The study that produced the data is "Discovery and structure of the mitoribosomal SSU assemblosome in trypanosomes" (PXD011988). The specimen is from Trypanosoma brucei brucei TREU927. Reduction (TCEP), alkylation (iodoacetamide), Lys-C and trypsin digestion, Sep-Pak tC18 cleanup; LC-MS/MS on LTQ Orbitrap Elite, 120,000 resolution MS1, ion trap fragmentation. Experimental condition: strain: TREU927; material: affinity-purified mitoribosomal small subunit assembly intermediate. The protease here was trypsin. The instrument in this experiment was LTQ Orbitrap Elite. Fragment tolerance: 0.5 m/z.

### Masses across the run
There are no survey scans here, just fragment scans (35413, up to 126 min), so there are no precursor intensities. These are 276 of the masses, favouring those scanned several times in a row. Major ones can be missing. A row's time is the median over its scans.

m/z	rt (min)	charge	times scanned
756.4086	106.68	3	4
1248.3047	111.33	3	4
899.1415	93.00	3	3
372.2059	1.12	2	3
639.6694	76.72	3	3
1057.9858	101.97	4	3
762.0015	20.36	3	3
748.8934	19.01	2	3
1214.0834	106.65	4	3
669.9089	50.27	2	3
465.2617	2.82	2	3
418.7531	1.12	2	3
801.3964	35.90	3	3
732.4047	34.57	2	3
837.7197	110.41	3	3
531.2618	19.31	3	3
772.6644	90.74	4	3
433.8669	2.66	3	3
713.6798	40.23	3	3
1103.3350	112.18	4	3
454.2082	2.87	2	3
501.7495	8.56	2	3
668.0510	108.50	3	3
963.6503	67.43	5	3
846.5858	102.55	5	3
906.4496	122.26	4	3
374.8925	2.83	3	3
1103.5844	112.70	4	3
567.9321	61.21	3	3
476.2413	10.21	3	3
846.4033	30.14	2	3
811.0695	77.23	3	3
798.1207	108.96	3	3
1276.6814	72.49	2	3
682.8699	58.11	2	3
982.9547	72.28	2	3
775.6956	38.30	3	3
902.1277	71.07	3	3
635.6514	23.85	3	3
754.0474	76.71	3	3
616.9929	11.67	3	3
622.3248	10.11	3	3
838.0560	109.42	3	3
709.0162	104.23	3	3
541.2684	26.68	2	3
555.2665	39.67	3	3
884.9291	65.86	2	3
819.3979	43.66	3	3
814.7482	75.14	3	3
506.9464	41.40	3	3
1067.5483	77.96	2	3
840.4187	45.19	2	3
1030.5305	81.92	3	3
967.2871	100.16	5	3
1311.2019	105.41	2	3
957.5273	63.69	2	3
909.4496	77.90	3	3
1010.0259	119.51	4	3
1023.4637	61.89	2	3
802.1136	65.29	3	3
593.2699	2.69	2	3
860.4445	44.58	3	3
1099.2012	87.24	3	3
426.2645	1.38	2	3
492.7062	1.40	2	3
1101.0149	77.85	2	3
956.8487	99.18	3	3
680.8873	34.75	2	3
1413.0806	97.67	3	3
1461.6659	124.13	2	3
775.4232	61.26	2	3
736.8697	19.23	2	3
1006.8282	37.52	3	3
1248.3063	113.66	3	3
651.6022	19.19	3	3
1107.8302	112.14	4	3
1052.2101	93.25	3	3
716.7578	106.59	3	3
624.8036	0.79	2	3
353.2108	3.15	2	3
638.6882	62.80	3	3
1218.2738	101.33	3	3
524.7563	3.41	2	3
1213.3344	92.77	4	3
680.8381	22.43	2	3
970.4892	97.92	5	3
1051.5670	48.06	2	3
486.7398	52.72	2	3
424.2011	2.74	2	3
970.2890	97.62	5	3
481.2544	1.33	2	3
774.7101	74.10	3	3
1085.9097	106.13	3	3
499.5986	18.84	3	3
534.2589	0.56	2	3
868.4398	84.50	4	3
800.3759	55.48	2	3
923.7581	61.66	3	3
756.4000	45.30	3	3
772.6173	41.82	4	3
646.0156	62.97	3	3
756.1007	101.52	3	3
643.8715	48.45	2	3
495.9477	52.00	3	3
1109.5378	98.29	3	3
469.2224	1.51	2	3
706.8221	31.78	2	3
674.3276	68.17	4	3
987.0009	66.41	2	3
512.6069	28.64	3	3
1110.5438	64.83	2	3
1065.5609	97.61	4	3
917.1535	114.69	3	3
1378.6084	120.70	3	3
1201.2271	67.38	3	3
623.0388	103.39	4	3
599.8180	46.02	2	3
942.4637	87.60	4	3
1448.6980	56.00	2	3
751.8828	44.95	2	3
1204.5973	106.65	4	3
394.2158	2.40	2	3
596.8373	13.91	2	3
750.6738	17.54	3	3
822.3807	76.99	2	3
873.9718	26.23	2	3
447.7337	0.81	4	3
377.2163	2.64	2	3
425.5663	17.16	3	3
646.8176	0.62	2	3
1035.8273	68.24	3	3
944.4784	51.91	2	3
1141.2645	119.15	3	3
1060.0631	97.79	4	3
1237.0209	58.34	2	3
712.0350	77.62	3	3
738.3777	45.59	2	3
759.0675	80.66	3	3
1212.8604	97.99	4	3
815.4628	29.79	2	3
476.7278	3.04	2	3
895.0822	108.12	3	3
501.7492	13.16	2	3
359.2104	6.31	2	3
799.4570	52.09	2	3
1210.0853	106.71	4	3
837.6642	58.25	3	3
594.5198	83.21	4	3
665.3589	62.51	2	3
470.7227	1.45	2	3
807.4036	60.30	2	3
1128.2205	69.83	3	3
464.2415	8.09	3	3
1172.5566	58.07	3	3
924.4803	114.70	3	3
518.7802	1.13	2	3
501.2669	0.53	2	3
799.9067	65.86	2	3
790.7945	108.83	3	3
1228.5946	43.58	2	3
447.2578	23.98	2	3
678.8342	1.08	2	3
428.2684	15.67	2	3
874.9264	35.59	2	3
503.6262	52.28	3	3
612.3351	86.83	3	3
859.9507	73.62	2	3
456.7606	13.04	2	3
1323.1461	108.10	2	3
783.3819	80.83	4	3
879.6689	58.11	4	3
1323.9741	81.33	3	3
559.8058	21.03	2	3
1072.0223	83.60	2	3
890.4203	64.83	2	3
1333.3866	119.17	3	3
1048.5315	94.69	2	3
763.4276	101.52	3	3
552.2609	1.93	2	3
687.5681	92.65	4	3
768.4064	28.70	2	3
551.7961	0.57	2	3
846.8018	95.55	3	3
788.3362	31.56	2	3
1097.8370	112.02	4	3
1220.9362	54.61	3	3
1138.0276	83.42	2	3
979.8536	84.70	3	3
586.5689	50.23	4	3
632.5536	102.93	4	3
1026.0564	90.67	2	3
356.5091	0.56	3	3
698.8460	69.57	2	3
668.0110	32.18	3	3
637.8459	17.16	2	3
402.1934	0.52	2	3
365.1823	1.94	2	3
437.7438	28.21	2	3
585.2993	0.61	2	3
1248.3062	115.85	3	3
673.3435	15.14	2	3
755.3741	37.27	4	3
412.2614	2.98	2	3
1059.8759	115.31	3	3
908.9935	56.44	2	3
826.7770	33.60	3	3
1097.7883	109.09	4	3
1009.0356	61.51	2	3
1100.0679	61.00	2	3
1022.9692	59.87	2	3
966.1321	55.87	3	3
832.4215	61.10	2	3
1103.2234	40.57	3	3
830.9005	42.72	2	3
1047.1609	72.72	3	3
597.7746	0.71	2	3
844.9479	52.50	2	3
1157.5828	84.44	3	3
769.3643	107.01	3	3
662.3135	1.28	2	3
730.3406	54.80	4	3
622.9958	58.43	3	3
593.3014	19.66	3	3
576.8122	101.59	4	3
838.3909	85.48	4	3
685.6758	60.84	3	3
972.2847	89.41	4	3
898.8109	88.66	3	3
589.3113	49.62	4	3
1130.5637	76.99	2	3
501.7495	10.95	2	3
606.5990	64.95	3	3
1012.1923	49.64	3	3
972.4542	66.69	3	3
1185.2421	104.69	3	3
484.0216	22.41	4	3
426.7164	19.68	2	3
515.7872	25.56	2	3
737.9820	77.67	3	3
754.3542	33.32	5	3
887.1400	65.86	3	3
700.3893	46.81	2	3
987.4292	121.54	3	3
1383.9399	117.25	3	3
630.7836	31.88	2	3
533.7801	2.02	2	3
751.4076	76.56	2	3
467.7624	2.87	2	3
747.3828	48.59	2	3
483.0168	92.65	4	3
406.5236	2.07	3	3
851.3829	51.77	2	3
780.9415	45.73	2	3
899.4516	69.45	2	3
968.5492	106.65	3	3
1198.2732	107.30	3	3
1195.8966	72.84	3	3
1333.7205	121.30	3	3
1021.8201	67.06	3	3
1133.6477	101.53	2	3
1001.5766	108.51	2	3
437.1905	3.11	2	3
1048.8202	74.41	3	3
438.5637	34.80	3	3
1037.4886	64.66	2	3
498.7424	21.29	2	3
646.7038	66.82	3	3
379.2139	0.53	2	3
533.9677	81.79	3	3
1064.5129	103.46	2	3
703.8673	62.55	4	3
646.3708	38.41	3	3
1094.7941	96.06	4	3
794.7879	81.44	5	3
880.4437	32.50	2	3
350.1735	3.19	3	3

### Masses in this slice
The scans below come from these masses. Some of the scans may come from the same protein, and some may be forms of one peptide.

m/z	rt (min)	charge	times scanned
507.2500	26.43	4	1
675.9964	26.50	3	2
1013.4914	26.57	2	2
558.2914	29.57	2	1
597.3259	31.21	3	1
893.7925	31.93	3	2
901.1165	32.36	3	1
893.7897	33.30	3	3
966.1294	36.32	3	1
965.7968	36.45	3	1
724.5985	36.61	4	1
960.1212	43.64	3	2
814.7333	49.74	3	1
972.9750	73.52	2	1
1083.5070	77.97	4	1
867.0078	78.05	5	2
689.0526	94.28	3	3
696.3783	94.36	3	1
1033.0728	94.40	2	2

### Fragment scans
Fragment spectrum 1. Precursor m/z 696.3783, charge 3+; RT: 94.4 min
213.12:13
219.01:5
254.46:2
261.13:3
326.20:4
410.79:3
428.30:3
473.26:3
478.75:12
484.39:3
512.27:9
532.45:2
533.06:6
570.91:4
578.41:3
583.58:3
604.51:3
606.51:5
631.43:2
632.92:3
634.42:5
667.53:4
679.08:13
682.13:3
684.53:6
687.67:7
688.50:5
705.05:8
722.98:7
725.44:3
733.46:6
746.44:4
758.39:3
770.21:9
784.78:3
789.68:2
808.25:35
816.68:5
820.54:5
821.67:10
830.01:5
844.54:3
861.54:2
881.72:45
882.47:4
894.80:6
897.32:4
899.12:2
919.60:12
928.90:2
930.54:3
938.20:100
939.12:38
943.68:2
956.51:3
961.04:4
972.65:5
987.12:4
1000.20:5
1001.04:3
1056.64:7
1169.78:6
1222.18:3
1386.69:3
Peak labels: 938.20 -> y16^2; 881.72 -> y15^2; 808.25 -> y14^2; 213.12 -> b2; 919.60 -> y8; 512.27 -> b5-H2O; 733.46 -> y6; 634.42 -> b11^2; 820.54 -> y7; 326.20 -> b3; 604.51 -> y5
Peptide call: VLLFGEFNLIVSENPFVK + a sodium ion in place of a proton (+21.982 Da) (site open)
Conf.: 40%
Close rivals: none close
Protein: Mitochondrial SSU ribosomal protein (Tb11.02.0130, Q386Q7), if the peptide is right

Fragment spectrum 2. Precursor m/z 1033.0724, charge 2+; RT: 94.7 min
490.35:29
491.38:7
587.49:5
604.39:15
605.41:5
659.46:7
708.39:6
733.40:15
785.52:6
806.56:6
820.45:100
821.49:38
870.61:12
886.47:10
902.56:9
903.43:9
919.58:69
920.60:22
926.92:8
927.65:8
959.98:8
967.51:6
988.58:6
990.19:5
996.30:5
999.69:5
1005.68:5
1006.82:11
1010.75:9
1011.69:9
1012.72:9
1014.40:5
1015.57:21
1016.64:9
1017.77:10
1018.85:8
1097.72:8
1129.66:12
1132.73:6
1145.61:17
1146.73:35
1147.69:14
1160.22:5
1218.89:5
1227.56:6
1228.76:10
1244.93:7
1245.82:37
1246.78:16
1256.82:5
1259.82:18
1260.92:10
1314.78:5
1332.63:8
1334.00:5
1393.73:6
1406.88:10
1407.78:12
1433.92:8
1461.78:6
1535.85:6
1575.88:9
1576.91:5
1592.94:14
Peak labels: 820.45 -> y7; 919.58 -> y8; 821.49 -> y7 isotope; 1245.82 -> b11; 1146.73 -> b10; 490.35 -> y4; 920.60 -> b8; 1015.57 -> b9-H2O or y9-NH3; 1259.82 -> y11; 1145.61 -> y10; 1246.78 -> b11 isotope; 604.39 -> y5; 733.40 -> y6; 1592.94 -> y14; 1147.69 -> b10 isotope; 870.61 -> y15^2; 1129.66 -> b10-NH3; 1260.92 -> y11 isotope; 1228.76 -> b11-NH3; 1406.88 -> y12; 903.43 -> b8-NH3; 902.56 -> b8-H2O or y8-NH3; 1575.88 -> b14; 1433.92 -> a13; 491.38 -> y4 isotope; 659.46 -> b6; 806.56 -> b7; 1461.78 -> b13; 1535.85 -> y13; 605.41 -> y5 isotope; 587.49 -> y5-NH3; 1005.68 -> a9; 1576.91 -> b14 isotope; 1314.78 -> b12-H2O
Peptide call: VLLFGEFNLIVSENPFVK
Conf.: 99%
Close rivals: none close
Protein: Mitochondrial SSU ribosomal protein (Tb11.02.0130, Q386Q7)

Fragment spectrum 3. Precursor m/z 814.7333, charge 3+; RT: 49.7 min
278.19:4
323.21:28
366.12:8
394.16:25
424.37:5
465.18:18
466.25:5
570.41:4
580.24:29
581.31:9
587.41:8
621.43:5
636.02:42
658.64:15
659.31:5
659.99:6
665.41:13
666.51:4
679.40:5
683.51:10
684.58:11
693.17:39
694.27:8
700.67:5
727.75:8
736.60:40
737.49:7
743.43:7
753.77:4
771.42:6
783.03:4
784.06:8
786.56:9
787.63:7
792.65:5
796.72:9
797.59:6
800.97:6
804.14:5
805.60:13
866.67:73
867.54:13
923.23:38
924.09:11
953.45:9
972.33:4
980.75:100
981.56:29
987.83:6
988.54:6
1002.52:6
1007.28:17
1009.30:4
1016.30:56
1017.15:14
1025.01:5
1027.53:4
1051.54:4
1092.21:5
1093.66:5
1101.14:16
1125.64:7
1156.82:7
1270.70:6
Peak labels: 980.75 -> y17^2; 866.67 -> y15^2; 1016.30 -> y18^2; 636.02 -> y11^2; 736.60 -> y13^2 or y6; 693.17 -> y12^2; 923.23 -> y16^2; 580.24 -> b6-H2O; 323.21 -> b3-H2O; 394.16 -> b4-H2O; 465.18 -> b5-H2O; 1007.28 -> y18-H2O^2; 796.72 -> b15^2; 581.31 -> b6-H2O isotope; 1270.70 -> y11; 621.43 -> y5; 1051.54 -> y19^2; 278.19 -> y2
Peptide call: EPNAADLLFSNPPPKDDTEIMK
Conf.: 99%
Close rivals: none close
Protein: Mitochondrial SSU ribosomal protein (Tb11.02.0130, Q386Q7)

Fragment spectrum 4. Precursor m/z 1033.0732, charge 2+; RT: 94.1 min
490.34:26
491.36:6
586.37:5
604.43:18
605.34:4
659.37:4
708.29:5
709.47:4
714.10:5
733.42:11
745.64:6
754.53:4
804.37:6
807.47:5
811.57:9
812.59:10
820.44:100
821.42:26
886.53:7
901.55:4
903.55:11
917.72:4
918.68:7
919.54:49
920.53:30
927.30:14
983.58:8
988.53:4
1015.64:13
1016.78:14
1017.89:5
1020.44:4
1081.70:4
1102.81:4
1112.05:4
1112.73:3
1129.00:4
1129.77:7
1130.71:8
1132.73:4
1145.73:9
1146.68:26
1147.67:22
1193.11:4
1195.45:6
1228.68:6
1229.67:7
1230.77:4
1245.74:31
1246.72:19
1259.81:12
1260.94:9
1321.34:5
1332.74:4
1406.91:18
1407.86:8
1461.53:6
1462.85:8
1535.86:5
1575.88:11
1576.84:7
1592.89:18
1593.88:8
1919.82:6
The same precursor as scan 2. The peaks in common include that scan's y6, y7, y8, y10, y11, y12, y13 and y14.
Peak labels: 820.44 -> y7; 919.54 -> y8; 1245.74 -> b11; 920.53 -> b8; 821.42 -> y7 isotope; 1146.68 -> b10; 490.34 -> y4; 1147.67 -> b10 isotope; 1246.72 -> b11 isotope; 1406.91 -> y12; 1592.89 -> y14; 604.43 -> y5; 927.30 -> y16^2; 1015.64 -> b9-H2O; 1259.81 -> y11; 903.55 -> b8-NH3; 1575.88 -> b14; 733.42 -> y6; 1260.94 -> y11 isotope; 1145.73 -> y10; 1407.86 -> y12 isotope; 1593.88 -> y14 isotope; 983.58 -> y17^2; 1576.84 -> b14 isotope; 1129.77 -> b10-NH3; 1228.68 -> b11-NH3; 491.36 -> y4 isotope; 1535.86 -> y13; 586.37 -> y5-H2O; 901.55 -> y8-H2O; 659.37 -> b6; 605.34 -> y5 isotope; 1332.74 -> b12
Peptide call: VLLFGEFNLIVSENPFVK
Conf.: 99%
Close rivals: none close
Protein: Mitochondrial SSU ribosomal protein (Tb11.02.0130, Q386Q7)

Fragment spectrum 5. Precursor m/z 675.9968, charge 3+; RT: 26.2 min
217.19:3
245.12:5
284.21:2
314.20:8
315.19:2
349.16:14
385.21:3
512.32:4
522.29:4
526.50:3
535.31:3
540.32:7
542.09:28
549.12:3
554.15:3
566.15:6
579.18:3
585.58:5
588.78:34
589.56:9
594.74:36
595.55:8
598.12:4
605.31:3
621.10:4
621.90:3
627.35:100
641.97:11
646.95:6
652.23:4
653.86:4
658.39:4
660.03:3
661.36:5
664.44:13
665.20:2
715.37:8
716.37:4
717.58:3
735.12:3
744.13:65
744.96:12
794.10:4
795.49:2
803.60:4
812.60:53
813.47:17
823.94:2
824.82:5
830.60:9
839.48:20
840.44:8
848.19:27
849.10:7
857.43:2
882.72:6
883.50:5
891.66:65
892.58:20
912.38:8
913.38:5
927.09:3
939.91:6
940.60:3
Peak labels: 627.35 -> y17^3; 891.66 -> y16^2; 744.13 -> y13^2 or b7; 812.60 -> y14^2; 594.74 -> y16^3; 542.09 -> y14^3; 848.19 -> y15^2; 349.16 -> y3; 641.97 -> y11^2; 830.60 -> b15-H2O^2; 715.37 -> y12^2; 912.38 -> y8; 314.20 -> b3-H2O; 540.32 -> b5; 939.91 -> y17^2; 913.38 -> y8 isotope; 652.23 -> y6; 217.19 -> a2; 857.43 -> b8
Peptide call: FPSAHGFLTRPYSTDSSR
Conf.: 99%
Close rivals: none close
Protein: Mitochondrial SSU ribosomal protein (Tb11.02.0130, Q386Q7)

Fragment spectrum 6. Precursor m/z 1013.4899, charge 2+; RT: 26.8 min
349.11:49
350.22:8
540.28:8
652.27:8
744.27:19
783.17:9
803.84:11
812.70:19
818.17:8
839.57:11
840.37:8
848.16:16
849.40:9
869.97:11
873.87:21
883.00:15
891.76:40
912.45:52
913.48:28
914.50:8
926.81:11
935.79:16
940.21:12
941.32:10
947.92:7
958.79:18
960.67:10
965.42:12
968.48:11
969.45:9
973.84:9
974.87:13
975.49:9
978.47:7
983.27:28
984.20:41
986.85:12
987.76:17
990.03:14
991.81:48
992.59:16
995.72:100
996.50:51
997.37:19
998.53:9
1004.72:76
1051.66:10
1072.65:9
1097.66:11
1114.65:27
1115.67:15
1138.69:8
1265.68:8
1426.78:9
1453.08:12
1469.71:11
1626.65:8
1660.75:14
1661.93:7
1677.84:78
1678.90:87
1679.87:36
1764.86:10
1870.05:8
Same neutral mass as scan 5, in a different charge state. Recurring here: that scan's b5, y3, y6, y8, y14^2, y15^2, y16^2 and y17^2.
Peak labels: 1678.90 -> b15 isotope; 1677.84 -> b15; 1004.72 -> p-H2O^2; 912.45 -> y8; 349.11 -> y3; 891.76 -> y16^2; 913.48 -> y8 isotope; 1114.65 -> b10; 744.27 -> b7; 812.70 -> y14^2; 848.16 -> y15^2; 1115.67 -> b10 isotope; 1660.75 -> b15-NH3; 940.21 -> y17^2; 1097.66 -> b10-NH3; 839.57 -> b8-H2O or b15^2; 1469.71 -> y13-NH3; 1764.86 -> b16; 652.27 -> y6; 350.22 -> y3 isotope; 1265.68 -> y11-NH3; 540.28 -> b5; 1661.93 -> b15-NH3 isotope
Peptide call: FPSAHGFLTRPYSTDSSR
Conf.: 99%
Close rivals: none close
Protein: Mitochondrial SSU ribosomal protein (Tb11.02.0130, Q386Q7)

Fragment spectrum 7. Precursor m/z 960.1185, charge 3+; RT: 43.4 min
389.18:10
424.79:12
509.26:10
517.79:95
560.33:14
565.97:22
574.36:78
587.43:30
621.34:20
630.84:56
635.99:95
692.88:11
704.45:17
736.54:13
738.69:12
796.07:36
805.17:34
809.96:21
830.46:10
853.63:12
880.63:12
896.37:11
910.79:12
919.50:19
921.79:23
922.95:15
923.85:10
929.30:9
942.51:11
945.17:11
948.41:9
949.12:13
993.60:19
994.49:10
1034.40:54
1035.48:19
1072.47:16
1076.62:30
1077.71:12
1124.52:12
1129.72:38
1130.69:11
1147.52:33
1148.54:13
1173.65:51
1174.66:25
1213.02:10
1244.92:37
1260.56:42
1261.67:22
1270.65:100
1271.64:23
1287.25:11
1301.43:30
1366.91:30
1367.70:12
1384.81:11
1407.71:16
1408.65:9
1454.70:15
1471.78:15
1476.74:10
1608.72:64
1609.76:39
Compared with scan 3, this peptide measures about 436.16 Da heavier. Shared peaks include that scan's y5, y11, y11^2 and y12^2.
Peak labels: 1270.65 -> y11; 517.79 -> b9^2; 635.99 -> y11^2; 574.36 -> b10^2; 1608.72 -> b14; 630.84 -> b11^2; 1034.40 -> b9; 1173.65 -> y10; 1260.56 -> b11; 1609.76 -> b14 isotope; 1129.72 -> b20^2; 1244.92 -> b22^2; 796.07 -> b14-H2O^2; 805.17 -> b14^2; 1147.52 -> b10; 587.43 -> y10^2; 1076.62 -> y9; 1301.43 -> b23^2; 1366.91 -> b24^2; 1174.66 -> y10 isotope; 1271.64 -> y11 isotope; 1261.67 -> b11 isotope; 809.96 -> y14^2; 621.34 -> y5; 1035.48 -> b9 isotope; 919.50 -> b8; 704.45 -> b12^2; 1407.71 -> b12; 1072.47 -> b19^2; 1454.70 -> y13-NH3; 1471.78 -> y13; 736.54 -> y13^2; 1148.54 -> b10 isotope; 1077.71 -> y9 isotope; 853.63 -> b15^2; 424.79 -> b7^2; 692.88 -> y12^2; 1384.81 -> y12; 389.18 -> b6^2; 1408.65 -> b12 isotope
Peptide call: C[Pyro-carbamidomethyl]HREPNAADLLFSNPPPKDDTEIMK
Conf.: 65%
Close rivals: none close
Protein: Mitochondrial SSU ribosomal protein (Tb11.02.0130, Q386Q7), if the peptide is right

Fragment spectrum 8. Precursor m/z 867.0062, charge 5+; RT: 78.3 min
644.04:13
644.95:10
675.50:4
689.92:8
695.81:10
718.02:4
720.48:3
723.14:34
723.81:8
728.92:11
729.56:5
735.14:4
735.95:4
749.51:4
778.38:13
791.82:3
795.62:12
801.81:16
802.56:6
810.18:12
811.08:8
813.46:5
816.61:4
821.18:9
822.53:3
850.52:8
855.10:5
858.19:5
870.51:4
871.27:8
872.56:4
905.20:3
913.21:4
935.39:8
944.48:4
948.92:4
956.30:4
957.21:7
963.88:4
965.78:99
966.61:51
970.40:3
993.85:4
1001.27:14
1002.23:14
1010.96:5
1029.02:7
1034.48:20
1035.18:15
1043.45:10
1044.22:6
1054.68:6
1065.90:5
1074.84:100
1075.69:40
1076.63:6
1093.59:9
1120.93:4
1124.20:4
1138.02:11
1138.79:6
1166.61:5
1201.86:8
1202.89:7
Peak labels: 1074.84 -> y21^2; 965.78 -> y19^2; 1001.27 -> y20^2; 810.18 -> y16^2; 821.18 -> b14^2; 1201.86 -> b21^2; 871.27 -> y9
Peptide call: KPSYPTSFHYIFTAVEDTVFAPTISTPMEMAGSGGEGHDR
Conf.: 90%
Close rivals: none close
Protein: Mitochondrial SSU ribosomal protein (Tb11.02.0130, Q386Q7)

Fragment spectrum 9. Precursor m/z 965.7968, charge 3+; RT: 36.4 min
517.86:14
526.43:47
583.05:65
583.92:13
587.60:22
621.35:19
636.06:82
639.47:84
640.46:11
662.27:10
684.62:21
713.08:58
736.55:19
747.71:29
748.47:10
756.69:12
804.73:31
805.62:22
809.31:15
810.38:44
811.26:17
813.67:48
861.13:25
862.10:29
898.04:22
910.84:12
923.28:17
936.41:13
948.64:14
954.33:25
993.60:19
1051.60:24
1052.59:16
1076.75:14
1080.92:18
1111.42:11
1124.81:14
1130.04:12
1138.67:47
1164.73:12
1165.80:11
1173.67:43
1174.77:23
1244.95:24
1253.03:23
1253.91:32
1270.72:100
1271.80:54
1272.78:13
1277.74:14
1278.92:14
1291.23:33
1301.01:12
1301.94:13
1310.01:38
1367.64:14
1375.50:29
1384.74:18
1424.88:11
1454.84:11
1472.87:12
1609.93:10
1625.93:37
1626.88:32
Against scan 3, this peptide measures about 453.19 Da heavier. Recurring here: that scan's y5, y11, y11^2 and y16^2.
Peak labels: 1270.72 -> y11; 639.47 -> b11^2; 636.06 -> y11^2; 583.05 -> b10^2; 713.08 -> b12^2; 1271.80 -> y11 isotope; 813.67 -> b14^2; 526.43 -> b9^2; 810.38 -> y14^2; 1173.67 -> y10; 1310.01 -> b23^2; 1625.93 -> b14; 1626.88 -> b14 isotope; 804.73 -> b14-H2O^2; 862.10 -> b15^2; 1375.50 -> b24^2; 1051.60 -> b9 or y19^2; 1253.03 -> b22^2; 1174.77 -> y10 isotope; 587.60 -> y10^2; 621.35 -> y5; 736.55 -> y6 or y13^2; 1384.74 -> y12; 1080.92 -> b19^2; 923.28 -> y16^2; 1277.74 -> b11; 1278.92 -> b11 isotope; 1076.75 -> y9; 936.41 -> b8; 1164.73 -> b10; 756.69 -> b13^2; 910.84 -> b16^2; 1424.88 -> b12; 1165.80 -> b10 isotope; 662.27 -> b5-H2O
Peptide call: C[Carbamidomethyl]HREPNAADLLFSNPPPKDDTEIMK
Conf.: 99%
Close rivals: none close
Protein: Mitochondrial SSU ribosomal protein (Tb11.02.0130, Q386Q7)

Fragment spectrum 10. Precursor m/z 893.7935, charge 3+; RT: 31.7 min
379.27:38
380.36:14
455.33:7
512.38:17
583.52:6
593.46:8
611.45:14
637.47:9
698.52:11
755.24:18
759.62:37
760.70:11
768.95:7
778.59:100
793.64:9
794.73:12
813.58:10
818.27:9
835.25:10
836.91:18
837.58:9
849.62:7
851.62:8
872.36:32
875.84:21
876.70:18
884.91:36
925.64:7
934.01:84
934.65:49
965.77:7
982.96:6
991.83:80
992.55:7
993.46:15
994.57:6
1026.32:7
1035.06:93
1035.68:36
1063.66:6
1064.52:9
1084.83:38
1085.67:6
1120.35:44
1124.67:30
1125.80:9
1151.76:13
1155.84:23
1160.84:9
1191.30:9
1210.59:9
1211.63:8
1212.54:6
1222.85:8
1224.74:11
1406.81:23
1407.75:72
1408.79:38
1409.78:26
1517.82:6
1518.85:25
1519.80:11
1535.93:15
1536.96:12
Peak labels: 778.59 -> y16^2; 1035.06 -> y21^2; 934.01 -> y19^2; 991.83 -> y20^2; 1120.35 -> y23^2; 1084.83 -> y22^2; 1124.67 -> b13; 1155.84 -> y24^2; 512.38 -> b7; 993.46 -> b12-H2O; 611.45 -> b8 or b14^2; 794.73 -> y25^3; 698.52 -> b9; 835.25 -> y17^2; 813.58 -> b10; 1125.80 -> b13 isotope; 1191.30 -> y25^2; 818.27 -> y26^3; 593.46 -> b8-H2O; 1026.32 -> y21-H2O^2; 583.52 -> a8; 994.57 -> b12-H2O isotope
Peptide call: GVAAAAAVSDPTLPPGGEGSVIGNSDNKK
Conf.: 90%
Close rivals: none close
Protein: Mitochondrial SSU ribosomal protein (Tb11.02.0130, Q386Q7)

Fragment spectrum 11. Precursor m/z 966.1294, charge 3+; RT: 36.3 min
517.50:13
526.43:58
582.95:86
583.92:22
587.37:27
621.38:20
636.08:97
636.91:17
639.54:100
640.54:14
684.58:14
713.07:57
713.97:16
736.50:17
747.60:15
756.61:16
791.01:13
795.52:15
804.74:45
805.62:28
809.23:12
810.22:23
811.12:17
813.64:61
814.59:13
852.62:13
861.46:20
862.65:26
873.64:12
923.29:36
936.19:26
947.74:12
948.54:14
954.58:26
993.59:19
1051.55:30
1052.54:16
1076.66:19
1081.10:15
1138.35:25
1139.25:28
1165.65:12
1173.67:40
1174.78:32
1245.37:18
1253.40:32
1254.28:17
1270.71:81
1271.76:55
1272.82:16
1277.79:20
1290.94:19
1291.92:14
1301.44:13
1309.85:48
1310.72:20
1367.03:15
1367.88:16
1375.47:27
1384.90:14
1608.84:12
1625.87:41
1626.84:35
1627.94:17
Compared with scan 9, the neutral mass is about 1.00 Da heavier. The peaks in common include scan 9's y9, y10, y10^2, y11, y11^2, y12, y14^2 and y16^2.
Peak labels: 636.08 -> y11^2; 1270.71 -> y11; 813.64 -> b14^2; 1271.76 -> y11 isotope; 1173.67 -> y10; 923.29 -> y16^2; 1253.40 -> b22^2; 1174.78 -> y10 isotope; 1051.55 -> y19^2; 587.37 -> y10^2; 862.65 -> b15^2; 810.22 -> y14^2; 621.38 -> y5; 1076.66 -> y9; 736.50 -> y6 or y13^2; 1081.10 -> b19^2; 795.52 -> b6; 1384.90 -> y12; 1165.65 -> b10
Peptide call: C[Carbamidomethyl]HREPN[Deamidated]AADLLFSNPPPKDDTEIMK
Conf.: 60%
Close rivals: C[Carbamidomethyl]HREPNAADLLFSN[Deamidated]PPPKDDTEIMK, probability 25%; C[Carbamidomethyl]HREPNAADLLFSNPPPKDDTEIMK selected as M+1, probability 5%
The 1 Da shift has two readings: isotope or deamidation.
Protein: Mitochondrial SSU ribosomal protein (Tb11.02.0130, Q386Q7)

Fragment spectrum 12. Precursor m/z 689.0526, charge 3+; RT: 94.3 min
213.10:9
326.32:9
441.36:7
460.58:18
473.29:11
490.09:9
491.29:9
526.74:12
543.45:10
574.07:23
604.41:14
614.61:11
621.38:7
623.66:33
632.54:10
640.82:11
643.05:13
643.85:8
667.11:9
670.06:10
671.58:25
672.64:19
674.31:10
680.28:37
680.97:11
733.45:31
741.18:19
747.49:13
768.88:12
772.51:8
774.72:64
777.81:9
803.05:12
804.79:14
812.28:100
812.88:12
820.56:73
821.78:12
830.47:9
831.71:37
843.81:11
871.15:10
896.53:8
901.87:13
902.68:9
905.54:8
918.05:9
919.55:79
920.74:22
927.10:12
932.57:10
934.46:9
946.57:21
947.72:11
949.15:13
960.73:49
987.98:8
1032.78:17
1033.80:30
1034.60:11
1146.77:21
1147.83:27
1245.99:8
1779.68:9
Same neutral mass as scan 4, at another charge and at about the same time. Recurring here: scan 4's b10, b11, y5, y6, y7, y8 and y16^2.
Peak labels: 919.55 -> y8; 820.56 -> y7; 623.66 -> b11^2; 733.45 -> y6; 1033.80 -> b9; 1146.77 -> b10; 460.58 -> y8^2; 1032.78 -> y9; 604.41 -> y5; 901.87 -> b16-H2O^2; 927.10 -> y16^2; 768.88 -> y13^2; 614.61 -> b11-H2O^2; 1034.60 -> b9 isotope; 473.29 -> b4; 326.32 -> b3; 213.10 -> b2; 667.11 -> b12^2; 1245.99 -> b11; 621.38 -> y11-H2O^2
Peptide call: VLLFGEFNLIVSENPFVK
Conf.: 99%
Close rivals: none close
Protein: Mitochondrial SSU ribosomal protein (Tb11.02.0130, Q386Q7)

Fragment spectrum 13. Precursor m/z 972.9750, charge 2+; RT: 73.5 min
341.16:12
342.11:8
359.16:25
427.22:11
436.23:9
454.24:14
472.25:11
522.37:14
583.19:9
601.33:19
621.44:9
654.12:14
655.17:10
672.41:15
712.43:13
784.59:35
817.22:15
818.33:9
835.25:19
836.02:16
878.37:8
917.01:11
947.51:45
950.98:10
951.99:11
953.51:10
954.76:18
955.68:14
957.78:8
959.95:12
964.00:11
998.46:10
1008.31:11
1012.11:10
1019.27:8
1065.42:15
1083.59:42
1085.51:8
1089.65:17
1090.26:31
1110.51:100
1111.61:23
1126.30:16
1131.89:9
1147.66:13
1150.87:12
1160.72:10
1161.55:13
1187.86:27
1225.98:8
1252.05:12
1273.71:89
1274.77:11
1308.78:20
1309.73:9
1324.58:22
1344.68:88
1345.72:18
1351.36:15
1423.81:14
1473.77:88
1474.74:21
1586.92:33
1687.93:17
Peak labels: 1110.51 -> y8; 1273.71 -> y9; 1344.68 -> y10; 1473.77 -> y11; 947.51 -> y7; 784.59 -> y6; 1586.92 -> y12; 359.16 -> b3; 1111.61 -> y8 isotope; 1324.58 -> b10; 1474.74 -> y11 isotope; 601.33 -> b5; 1345.72 -> y10 isotope; 1687.93 -> y13; 672.41 -> b6; 522.37 -> y4; 454.24 -> b4-H2O; 1161.55 -> b9; 341.16 -> b3-H2O; 1274.77 -> y9 isotope; 472.25 -> b4; 964.00 -> p-H2O^2; 998.46 -> b8; 583.19 -> b5-H2O; 621.44 -> y5
Peptide call: C[Carbamidomethyl]PTLEAYYYYVYLVK
Conf.: 99%
Close rivals: none close
Protein: Mitochondrial SSU ribosomal protein (Tb11.02.0130, Q386Q7)

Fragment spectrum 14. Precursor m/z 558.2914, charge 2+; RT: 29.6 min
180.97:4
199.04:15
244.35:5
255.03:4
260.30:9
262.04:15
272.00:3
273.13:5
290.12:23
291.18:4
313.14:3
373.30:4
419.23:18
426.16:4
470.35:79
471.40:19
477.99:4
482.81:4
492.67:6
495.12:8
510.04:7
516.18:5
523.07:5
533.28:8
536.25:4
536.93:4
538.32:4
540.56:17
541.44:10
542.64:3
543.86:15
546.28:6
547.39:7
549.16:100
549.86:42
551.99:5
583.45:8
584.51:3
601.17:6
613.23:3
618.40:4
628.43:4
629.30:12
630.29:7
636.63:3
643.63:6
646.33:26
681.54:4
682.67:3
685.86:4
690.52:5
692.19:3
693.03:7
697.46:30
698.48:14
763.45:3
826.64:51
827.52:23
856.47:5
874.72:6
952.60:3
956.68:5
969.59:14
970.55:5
Peak labels: 549.16 -> p-H2O^2; 470.35 -> y4; 826.64 -> y7; 697.46 -> y6; 646.33 -> b5; 290.12 -> b2; 827.52 -> y7 isotope; 471.40 -> y4 isotope; 419.23 -> b3; 262.04 -> a2; 969.59 -> b8; 698.48 -> y6 isotope; 629.30 -> b5-NH3; 260.30 -> y2; 583.45 -> y5; 533.28 -> b4; 970.55 -> b8 isotope; 516.18 -> b4-NH3; 856.47 -> b7; 373.30 -> y3; 584.51 -> y5 isotope; 952.60 -> b8-NH3
Peptide call: C[Carbamidomethyl]EENLPLLK
Conf.: 99%
Close rivals: none close
Protein: Mitochondrial SSU ribosomal protein (Tb11.02.0130, Q386Q7)

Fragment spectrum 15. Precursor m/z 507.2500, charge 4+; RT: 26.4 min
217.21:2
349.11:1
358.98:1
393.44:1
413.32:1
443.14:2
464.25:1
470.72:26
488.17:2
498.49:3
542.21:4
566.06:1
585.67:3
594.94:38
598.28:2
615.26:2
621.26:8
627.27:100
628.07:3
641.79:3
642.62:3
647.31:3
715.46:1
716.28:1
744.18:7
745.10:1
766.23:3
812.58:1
Same neutral mass as scan 5, in a different charge state and at about the same time. The peaks in common include scan 5's y11^2, y14^3, y16^3 and y17^3.
Peak labels: 627.27 -> y17^3; 594.94 -> y16^3; 470.72 -> b9-H2O^2; 542.21 -> y14^3; 585.67 -> y10^2; 641.79 -> y11^2
Peptide call: FPSAHGFLTRPYSTDSSR
Conf.: 99%
Close rivals: none close
Protein: Mitochondrial SSU ribosomal protein (Tb11.02.0130, Q386Q7)

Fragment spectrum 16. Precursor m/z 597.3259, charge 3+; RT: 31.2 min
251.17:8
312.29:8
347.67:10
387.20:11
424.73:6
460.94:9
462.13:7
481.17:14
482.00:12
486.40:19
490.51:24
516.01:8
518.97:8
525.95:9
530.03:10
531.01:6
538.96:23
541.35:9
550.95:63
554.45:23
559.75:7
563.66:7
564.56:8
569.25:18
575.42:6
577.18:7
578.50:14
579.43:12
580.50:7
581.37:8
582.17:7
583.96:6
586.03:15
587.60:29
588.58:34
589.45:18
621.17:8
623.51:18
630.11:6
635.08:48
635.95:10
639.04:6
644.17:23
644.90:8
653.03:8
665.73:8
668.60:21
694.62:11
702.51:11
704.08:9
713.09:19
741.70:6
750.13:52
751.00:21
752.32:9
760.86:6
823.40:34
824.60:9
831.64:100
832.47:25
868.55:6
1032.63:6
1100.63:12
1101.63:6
Peak labels: 831.64 -> y14^2; 750.13 -> y13^2; 823.40 -> y7; 554.45 -> y10^2; 668.60 -> y12^2; 486.40 -> y4; 623.51 -> y5; 694.62 -> y6; 387.20 -> y3; 702.51 -> b12^2; 824.60 -> y7 isotope; 752.32 -> b13^2; 312.29 -> y5^2; 653.03 -> b11^2; 868.55 -> b7; 575.42 -> b10-H2O^2
Peptide call: KYYIDNAVEAHVVLR
Conf.: 99%
Close rivals: none close
Protein: Mitochondrial SSU ribosomal protein (Tb11.02.0130, Q386Q7)

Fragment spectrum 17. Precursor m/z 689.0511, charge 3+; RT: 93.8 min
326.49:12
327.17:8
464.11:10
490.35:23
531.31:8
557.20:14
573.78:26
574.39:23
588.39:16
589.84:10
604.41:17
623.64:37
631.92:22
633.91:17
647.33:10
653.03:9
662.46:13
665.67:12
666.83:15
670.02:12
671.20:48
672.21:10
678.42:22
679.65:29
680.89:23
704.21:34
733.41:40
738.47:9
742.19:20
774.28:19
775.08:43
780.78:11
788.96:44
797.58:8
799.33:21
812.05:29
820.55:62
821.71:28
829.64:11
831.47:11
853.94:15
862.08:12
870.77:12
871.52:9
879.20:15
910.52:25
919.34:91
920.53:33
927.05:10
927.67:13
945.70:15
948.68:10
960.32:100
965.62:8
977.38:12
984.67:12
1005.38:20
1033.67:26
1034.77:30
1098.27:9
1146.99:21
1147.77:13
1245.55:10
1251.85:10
The same neutral mass as scan 4, in a different charge state and at about the same time. Recurring here: scan 4's y4, y5, y6, y7, y8 and y16^2.
Peak labels: 960.32 -> b17^2; 919.34 -> y8; 820.55 -> y7; 733.41 -> y6; 623.64 -> b11^2; 704.21 -> y12^2; 821.71 -> y7 isotope; 573.78 -> b10^2 or y10^2; 1033.67 -> b9; 910.52 -> b16^2; 490.35 -> y4; 604.41 -> y5; 666.83 -> b12^2; 870.77 -> y15^2; 927.05 -> y16^2
Peptide call: VLLFGEFNLIVSENPFVK
Conf.: 99%
Close rivals: none close
Protein: Mitochondrial SSU ribosomal protein (Tb11.02.0130, Q386Q7)

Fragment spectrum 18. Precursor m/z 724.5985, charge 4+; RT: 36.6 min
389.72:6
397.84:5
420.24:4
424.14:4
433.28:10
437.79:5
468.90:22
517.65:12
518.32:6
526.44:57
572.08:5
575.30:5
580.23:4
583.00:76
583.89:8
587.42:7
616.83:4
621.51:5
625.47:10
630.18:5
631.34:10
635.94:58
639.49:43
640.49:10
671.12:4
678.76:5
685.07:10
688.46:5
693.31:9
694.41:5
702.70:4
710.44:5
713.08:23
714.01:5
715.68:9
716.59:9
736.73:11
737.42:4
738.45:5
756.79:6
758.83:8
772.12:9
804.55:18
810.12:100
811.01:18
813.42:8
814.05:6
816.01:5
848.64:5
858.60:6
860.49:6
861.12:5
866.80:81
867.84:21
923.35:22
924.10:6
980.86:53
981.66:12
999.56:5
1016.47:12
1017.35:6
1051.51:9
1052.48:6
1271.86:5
Same neutral mass as scan 9, at another charge and at about the same time. Shared peaks include scan 9's b11^2, b12^2, b14^2, y5, y10^2, y11^2, y14^2 and y16^2.
Peak labels: 810.12 -> y14^2; 866.80 -> y15^2; 583.00 -> b10^2; 635.94 -> y11^2; 526.44 -> b9^2; 980.86 -> y17^2; 639.49 -> b11^2; 713.08 -> b12^2; 468.90 -> b8^2; 923.35 -> y16^2; 804.55 -> b14-H2O^2; 1016.47 -> y18^2; 736.73 -> y13^2; 433.28 -> b7^2; 1051.51 -> b9; 693.31 -> y12^2; 772.12 -> y21^3; 813.42 -> b14^2; 587.42 -> y10^2; 1052.48 -> b9 isotope; 621.51 -> y5; 397.84 -> b6^2
Peptide call: C[Carbamidomethyl]HREPNAADLLFSNPPPKDDTEIMK
Conf.: 99%
Close rivals: none close
Protein: Mitochondrial SSU ribosomal protein (Tb11.02.0130, Q386Q7)

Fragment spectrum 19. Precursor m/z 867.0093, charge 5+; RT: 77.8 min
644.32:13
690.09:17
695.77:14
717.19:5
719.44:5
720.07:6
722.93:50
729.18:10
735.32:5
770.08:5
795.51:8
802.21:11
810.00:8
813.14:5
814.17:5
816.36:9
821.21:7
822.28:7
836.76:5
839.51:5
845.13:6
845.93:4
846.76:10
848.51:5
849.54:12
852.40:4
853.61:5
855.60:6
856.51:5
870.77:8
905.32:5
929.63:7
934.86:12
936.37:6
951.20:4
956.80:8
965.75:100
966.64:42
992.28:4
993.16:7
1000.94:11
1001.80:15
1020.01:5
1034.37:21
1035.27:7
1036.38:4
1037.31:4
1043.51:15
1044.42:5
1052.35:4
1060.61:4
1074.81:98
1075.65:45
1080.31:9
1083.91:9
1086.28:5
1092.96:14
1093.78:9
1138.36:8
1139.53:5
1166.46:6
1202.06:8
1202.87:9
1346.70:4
The same precursor as scan 8 and at about the same time. The peaks in common include scan 8's y16^2, y19^2, y20^2 and y21^2.
Peak labels: 965.75 -> y19^2; 1074.81 -> y21^2; 1092.96 -> b19^2; 1000.94 -> y20^2; 870.77 -> b15^2; 810.00 -> y16^2
Peptide call: KPSYPTSFHYIFTAVEDTVFAPTISTPMEMAGSGGEGHDR
Conf.: 85%
Close rivals: none close
Protein: Mitochondrial SSU ribosomal protein (Tb11.02.0130, Q386Q7)

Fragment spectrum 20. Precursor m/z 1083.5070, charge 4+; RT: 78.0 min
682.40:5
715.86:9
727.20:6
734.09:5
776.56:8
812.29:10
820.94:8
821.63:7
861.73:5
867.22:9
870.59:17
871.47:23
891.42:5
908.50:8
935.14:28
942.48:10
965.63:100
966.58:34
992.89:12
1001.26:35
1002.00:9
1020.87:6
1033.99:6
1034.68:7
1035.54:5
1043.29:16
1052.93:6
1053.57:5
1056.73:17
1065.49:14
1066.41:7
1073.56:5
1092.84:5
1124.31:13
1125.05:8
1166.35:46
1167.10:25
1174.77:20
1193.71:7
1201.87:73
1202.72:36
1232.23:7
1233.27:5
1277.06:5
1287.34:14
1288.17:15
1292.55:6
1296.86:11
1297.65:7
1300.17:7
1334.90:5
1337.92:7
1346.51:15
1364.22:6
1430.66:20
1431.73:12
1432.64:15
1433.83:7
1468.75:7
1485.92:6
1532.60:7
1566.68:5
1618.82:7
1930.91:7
Same neutral mass as scan 8, in a different charge state and at about the same time. The peaks in common include scan 8's b14^2, b21^2, y9, y19^2 and y20^2.
Peak labels: 965.63 -> y19^2; 1201.87 -> b21^2; 1166.35 -> b20^2; 1001.26 -> y20^2; 935.14 -> b16^2; 871.47 -> y9; 1174.77 -> y23^2; 1430.66 -> y14; 870.59 -> b15^2; 1043.29 -> b18^2; 1346.51 -> y26^2; 1432.64 -> y28^2; 1065.49 -> y21-H2O^2; 1124.31 -> y22^2; 992.89 -> b17^2; 1431.73 -> y14 isotope; 1296.86 -> y25^2; 942.48 -> y10; 715.86 -> y14^2; 820.94 -> b14^2; 908.50 -> b8; 1232.23 -> y24^2; 1468.75 -> b12; 1618.82 -> y16; 727.20 -> y7; 1092.84 -> b19^2; 891.42 -> b8-NH3; 1073.56 -> y11
Peptide call: KPSYPTSFHYIFTAVEDTVFAPTISTPMEMAGSGGEGHDR
Conf.: 90%
Close rivals: none close
Protein: Mitochondrial SSU ribosomal protein (Tb11.02.0130, Q386Q7)

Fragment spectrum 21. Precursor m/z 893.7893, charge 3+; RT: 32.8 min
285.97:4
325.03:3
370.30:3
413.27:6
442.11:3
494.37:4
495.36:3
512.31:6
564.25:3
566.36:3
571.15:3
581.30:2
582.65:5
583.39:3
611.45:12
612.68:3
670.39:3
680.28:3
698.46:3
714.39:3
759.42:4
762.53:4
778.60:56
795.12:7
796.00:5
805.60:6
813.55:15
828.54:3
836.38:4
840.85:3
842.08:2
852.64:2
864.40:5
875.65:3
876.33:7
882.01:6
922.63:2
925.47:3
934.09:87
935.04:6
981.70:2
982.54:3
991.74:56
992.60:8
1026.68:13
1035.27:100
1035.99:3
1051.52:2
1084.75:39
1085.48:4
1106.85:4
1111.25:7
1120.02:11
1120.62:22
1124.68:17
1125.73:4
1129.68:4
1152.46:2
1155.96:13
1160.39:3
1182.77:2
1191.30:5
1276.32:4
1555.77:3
Same precursor as scan 10. Shared peaks include scan 10's y16^2, y19^2, y20^2, y21^2, y22^2, y23^2, y24^2 and y25^2.
Peak labels: 1035.27 -> y21^2; 934.09 -> y19^2; 778.60 -> y16^2; 991.74 -> y20^2; 1084.75 -> y22^2; 1124.68 -> b13; 813.55 -> b10; 1155.96 -> y24^2; 611.45 -> b8 or b14^2; 1120.02 -> y23^2; 512.31 -> b7; 1191.30 -> y25^2; 1125.73 -> b13 isotope; 762.53 -> y7; 494.37 -> b7-H2O; 370.30 -> b5; 698.46 -> b9; 875.65 -> y8; 1555.77 -> y16
Peptide call: GVAAAAAVSDPTLPPGGEGSVIGNSDNKK
Conf.: 90%
Close rivals: none close
Protein: Mitochondrial SSU ribosomal protein (Tb11.02.0130, Q386Q7)

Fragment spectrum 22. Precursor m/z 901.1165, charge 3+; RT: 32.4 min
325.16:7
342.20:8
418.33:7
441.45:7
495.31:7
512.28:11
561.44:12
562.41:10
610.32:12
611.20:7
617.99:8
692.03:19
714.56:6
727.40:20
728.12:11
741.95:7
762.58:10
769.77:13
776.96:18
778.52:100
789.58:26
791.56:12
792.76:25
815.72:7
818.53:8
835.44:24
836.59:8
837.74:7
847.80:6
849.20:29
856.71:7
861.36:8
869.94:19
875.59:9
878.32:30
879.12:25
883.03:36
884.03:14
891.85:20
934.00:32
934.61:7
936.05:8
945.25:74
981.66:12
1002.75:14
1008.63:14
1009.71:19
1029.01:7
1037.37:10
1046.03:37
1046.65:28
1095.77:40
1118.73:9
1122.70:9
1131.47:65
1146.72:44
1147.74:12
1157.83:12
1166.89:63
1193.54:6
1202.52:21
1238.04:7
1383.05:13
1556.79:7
Peak labels: 778.52 -> y16^2; 1131.47 -> y23^2; 1166.89 -> y24^2; 1146.72 -> b13; 1095.77 -> y22^2; 1046.03 -> y21^2; 934.00 -> y19^2; 849.20 -> y27^3; 792.76 -> b18^2; 835.44 -> b10; 1202.52 -> y25^2; 1002.75 -> y20^2; 1147.74 -> b13 isotope; 728.12 -> b17^2; 512.28 -> b7; 762.58 -> y7; 875.59 -> y8; 1118.73 -> y11; 836.59 -> b10 isotope; 342.20 -> a5; 1238.04 -> y26^2; 441.45 -> b6; 418.33 -> b10^2
Peptide call: GVAAAAAVSDPTLPPGGEGSVIGNSDNKK + a sodium ion in place of a proton (+21.982 Da) (site open)
Conf.: 40%
Close rivals: none close
Protein: Mitochondrial SSU ribosomal protein (Tb11.02.0130, Q386Q7), if the peptide is right

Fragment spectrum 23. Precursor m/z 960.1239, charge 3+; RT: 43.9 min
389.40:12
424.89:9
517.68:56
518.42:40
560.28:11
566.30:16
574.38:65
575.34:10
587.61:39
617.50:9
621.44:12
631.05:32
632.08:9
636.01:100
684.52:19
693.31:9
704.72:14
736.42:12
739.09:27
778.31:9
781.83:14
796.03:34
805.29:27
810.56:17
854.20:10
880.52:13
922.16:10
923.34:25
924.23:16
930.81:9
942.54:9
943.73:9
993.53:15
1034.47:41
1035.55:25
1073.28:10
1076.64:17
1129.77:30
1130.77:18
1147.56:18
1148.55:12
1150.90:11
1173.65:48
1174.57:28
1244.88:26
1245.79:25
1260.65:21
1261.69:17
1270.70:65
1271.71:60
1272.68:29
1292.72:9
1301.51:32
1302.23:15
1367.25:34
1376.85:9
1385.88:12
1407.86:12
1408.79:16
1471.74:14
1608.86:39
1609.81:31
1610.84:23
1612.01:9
Against scan 18, the neutral mass is about 17.02 Da lighter. Recurring here: scan 18's y5, y10^2, y11^2, y12^2 and y16^2. Shifted by that mass, divided by the ion's charge: scan 18's b6^2 to 389.40, b7^2 to 424.89, b9 to 1034.47, b9^2 to 517.68, b10^2 to 574.38.
Peak labels: 636.01 -> y11^2; 1270.70 -> y11; 574.38 -> b10^2; 1271.71 -> y11 isotope; 517.68 -> b9^2; 1173.65 -> y10; 1034.47 -> b9; 1608.86 -> b14; 587.61 -> y10^2; 796.03 -> b14-H2O^2; 631.05 -> b11^2; 1301.51 -> b23^2; 1609.81 -> b14 isotope; 1129.77 -> b20^2; 1174.57 -> y10 isotope; 805.29 -> b14^2; 739.09 -> b13-H2O^2; 1244.88 -> b22^2; 1035.55 -> b9 isotope; 923.34 -> y16^2; 1260.65 -> b11; 1147.56 -> b10; 1261.69 -> b11 isotope; 1076.64 -> y9; 566.30 -> b4; 704.72 -> b12^2; 1471.74 -> y13; 1148.55 -> b10 isotope; 736.42 -> y6 or y13^2; 389.40 -> b6^2; 1407.86 -> b12; 621.44 -> y5; 424.89 -> b7^2; 693.31 -> y12^2
Peptide call: C[Pyro-carbamidomethyl]HREPNAADLLFSNPPPKDDTEIMK
Conf.: 70%
Close rivals: none close
Protein: Mitochondrial SSU ribosomal protein (Tb11.02.0130, Q386Q7), if the peptide is right

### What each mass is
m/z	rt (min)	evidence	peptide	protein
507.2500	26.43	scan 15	FPSAHGFLTRPYSTDSSR	Mitochondrial SSU ribosomal protein (Q386Q7)
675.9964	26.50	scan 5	FPSAHGFLTRPYSTDSSR	Mitochondrial SSU ribosomal protein (Q386Q7)
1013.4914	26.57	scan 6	FPSAHGFLTRPYSTDSSR	Mitochondrial SSU ribosomal protein (Q386Q7)
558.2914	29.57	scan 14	C[Carbamidomethyl]EENLPLLK	Mitochondrial SSU ribosomal protein (Q386Q7)
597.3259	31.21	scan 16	KYYIDNAVEAHVVLR	Mitochondrial SSU ribosomal protein (Q386Q7)
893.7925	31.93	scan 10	GVAAAAAVSDPTLPPGGEGSVIGNSDNKK	Mitochondrial SSU ribosomal protein (Q386Q7)
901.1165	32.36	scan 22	GVAAAAAVSDPTLPPGGEGSVIGNSDNKK, carrying a sodium ion in place of a proton (+21.982 Da) at an undetermined site (only a guess)	Mitochondrial SSU ribosomal protein (Q386Q7), if the peptide is right
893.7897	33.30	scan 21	GVAAAAAVSDPTLPPGGEGSVIGNSDNKK	Mitochondrial SSU ribosomal protein (Q386Q7)
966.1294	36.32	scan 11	C[Carbamidomethyl]HREPN[Deamidated]AADLLFSNPPPKDDTEIMK (uncertain)	Mitochondrial SSU ribosomal protein (Q386Q7)
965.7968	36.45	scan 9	C[Carbamidomethyl]HREPNAADLLFSNPPPKDDTEIMK	Mitochondrial SSU ribosomal protein (Q386Q7)
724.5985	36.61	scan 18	C[Carbamidomethyl]HREPNAADLLFSNPPPKDDTEIMK	Mitochondrial SSU ribosomal protein (Q386Q7)
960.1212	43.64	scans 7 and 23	C[Pyro-carbamidomethyl]HREPNAADLLFSNPPPKDDTEIMK (uncertain)	Mitochondrial SSU ribosomal protein (Q386Q7), if the peptide is right
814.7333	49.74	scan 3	EPNAADLLFSNPPPKDDTEIMK	Mitochondrial SSU ribosomal protein (Q386Q7)
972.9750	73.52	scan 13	C[Carbamidomethyl]PTLEAYYYYVYLVK	Mitochondrial SSU ribosomal protein (Q386Q7)
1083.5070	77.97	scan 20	KPSYPTSFHYIFTAVEDTVFAPTISTPMEMAGSGGEGHDR	Mitochondrial SSU ribosomal protein (Q386Q7)
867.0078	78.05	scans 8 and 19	KPSYPTSFHYIFTAVEDTVFAPTISTPMEMAGSGGEGHDR	Mitochondrial SSU ribosomal protein (Q386Q7)
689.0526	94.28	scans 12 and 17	VLLFGEFNLIVSENPFVK	Mitochondrial SSU ribosomal protein (Q386Q7)
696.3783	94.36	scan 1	VLLFGEFNLIVSENPFVK plus a sodium ion in place of a proton (+21.982 Da), site not determined (only a guess)	Mitochondrial SSU ribosomal protein (Q386Q7), if the peptide is right
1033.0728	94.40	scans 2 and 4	VLLFGEFNLIVSENPFVK	Mitochondrial SSU ribosomal protein (Q386Q7)

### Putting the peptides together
- Scans 2, 3, 4, 5, 6, 8, 9, 10, 11, 12, 13, 14, 15, 16, 17, 18, 19, 20 and 21: 9 peptides of Mitochondrial SSU ribosomal protein (Tb11.02.0130, Q386Q7). These scans cover residues 236-275, 284-338, 351-379 and 411-455 of its 747 residues. Scans 1, 7, 22 and 23 may belong here too.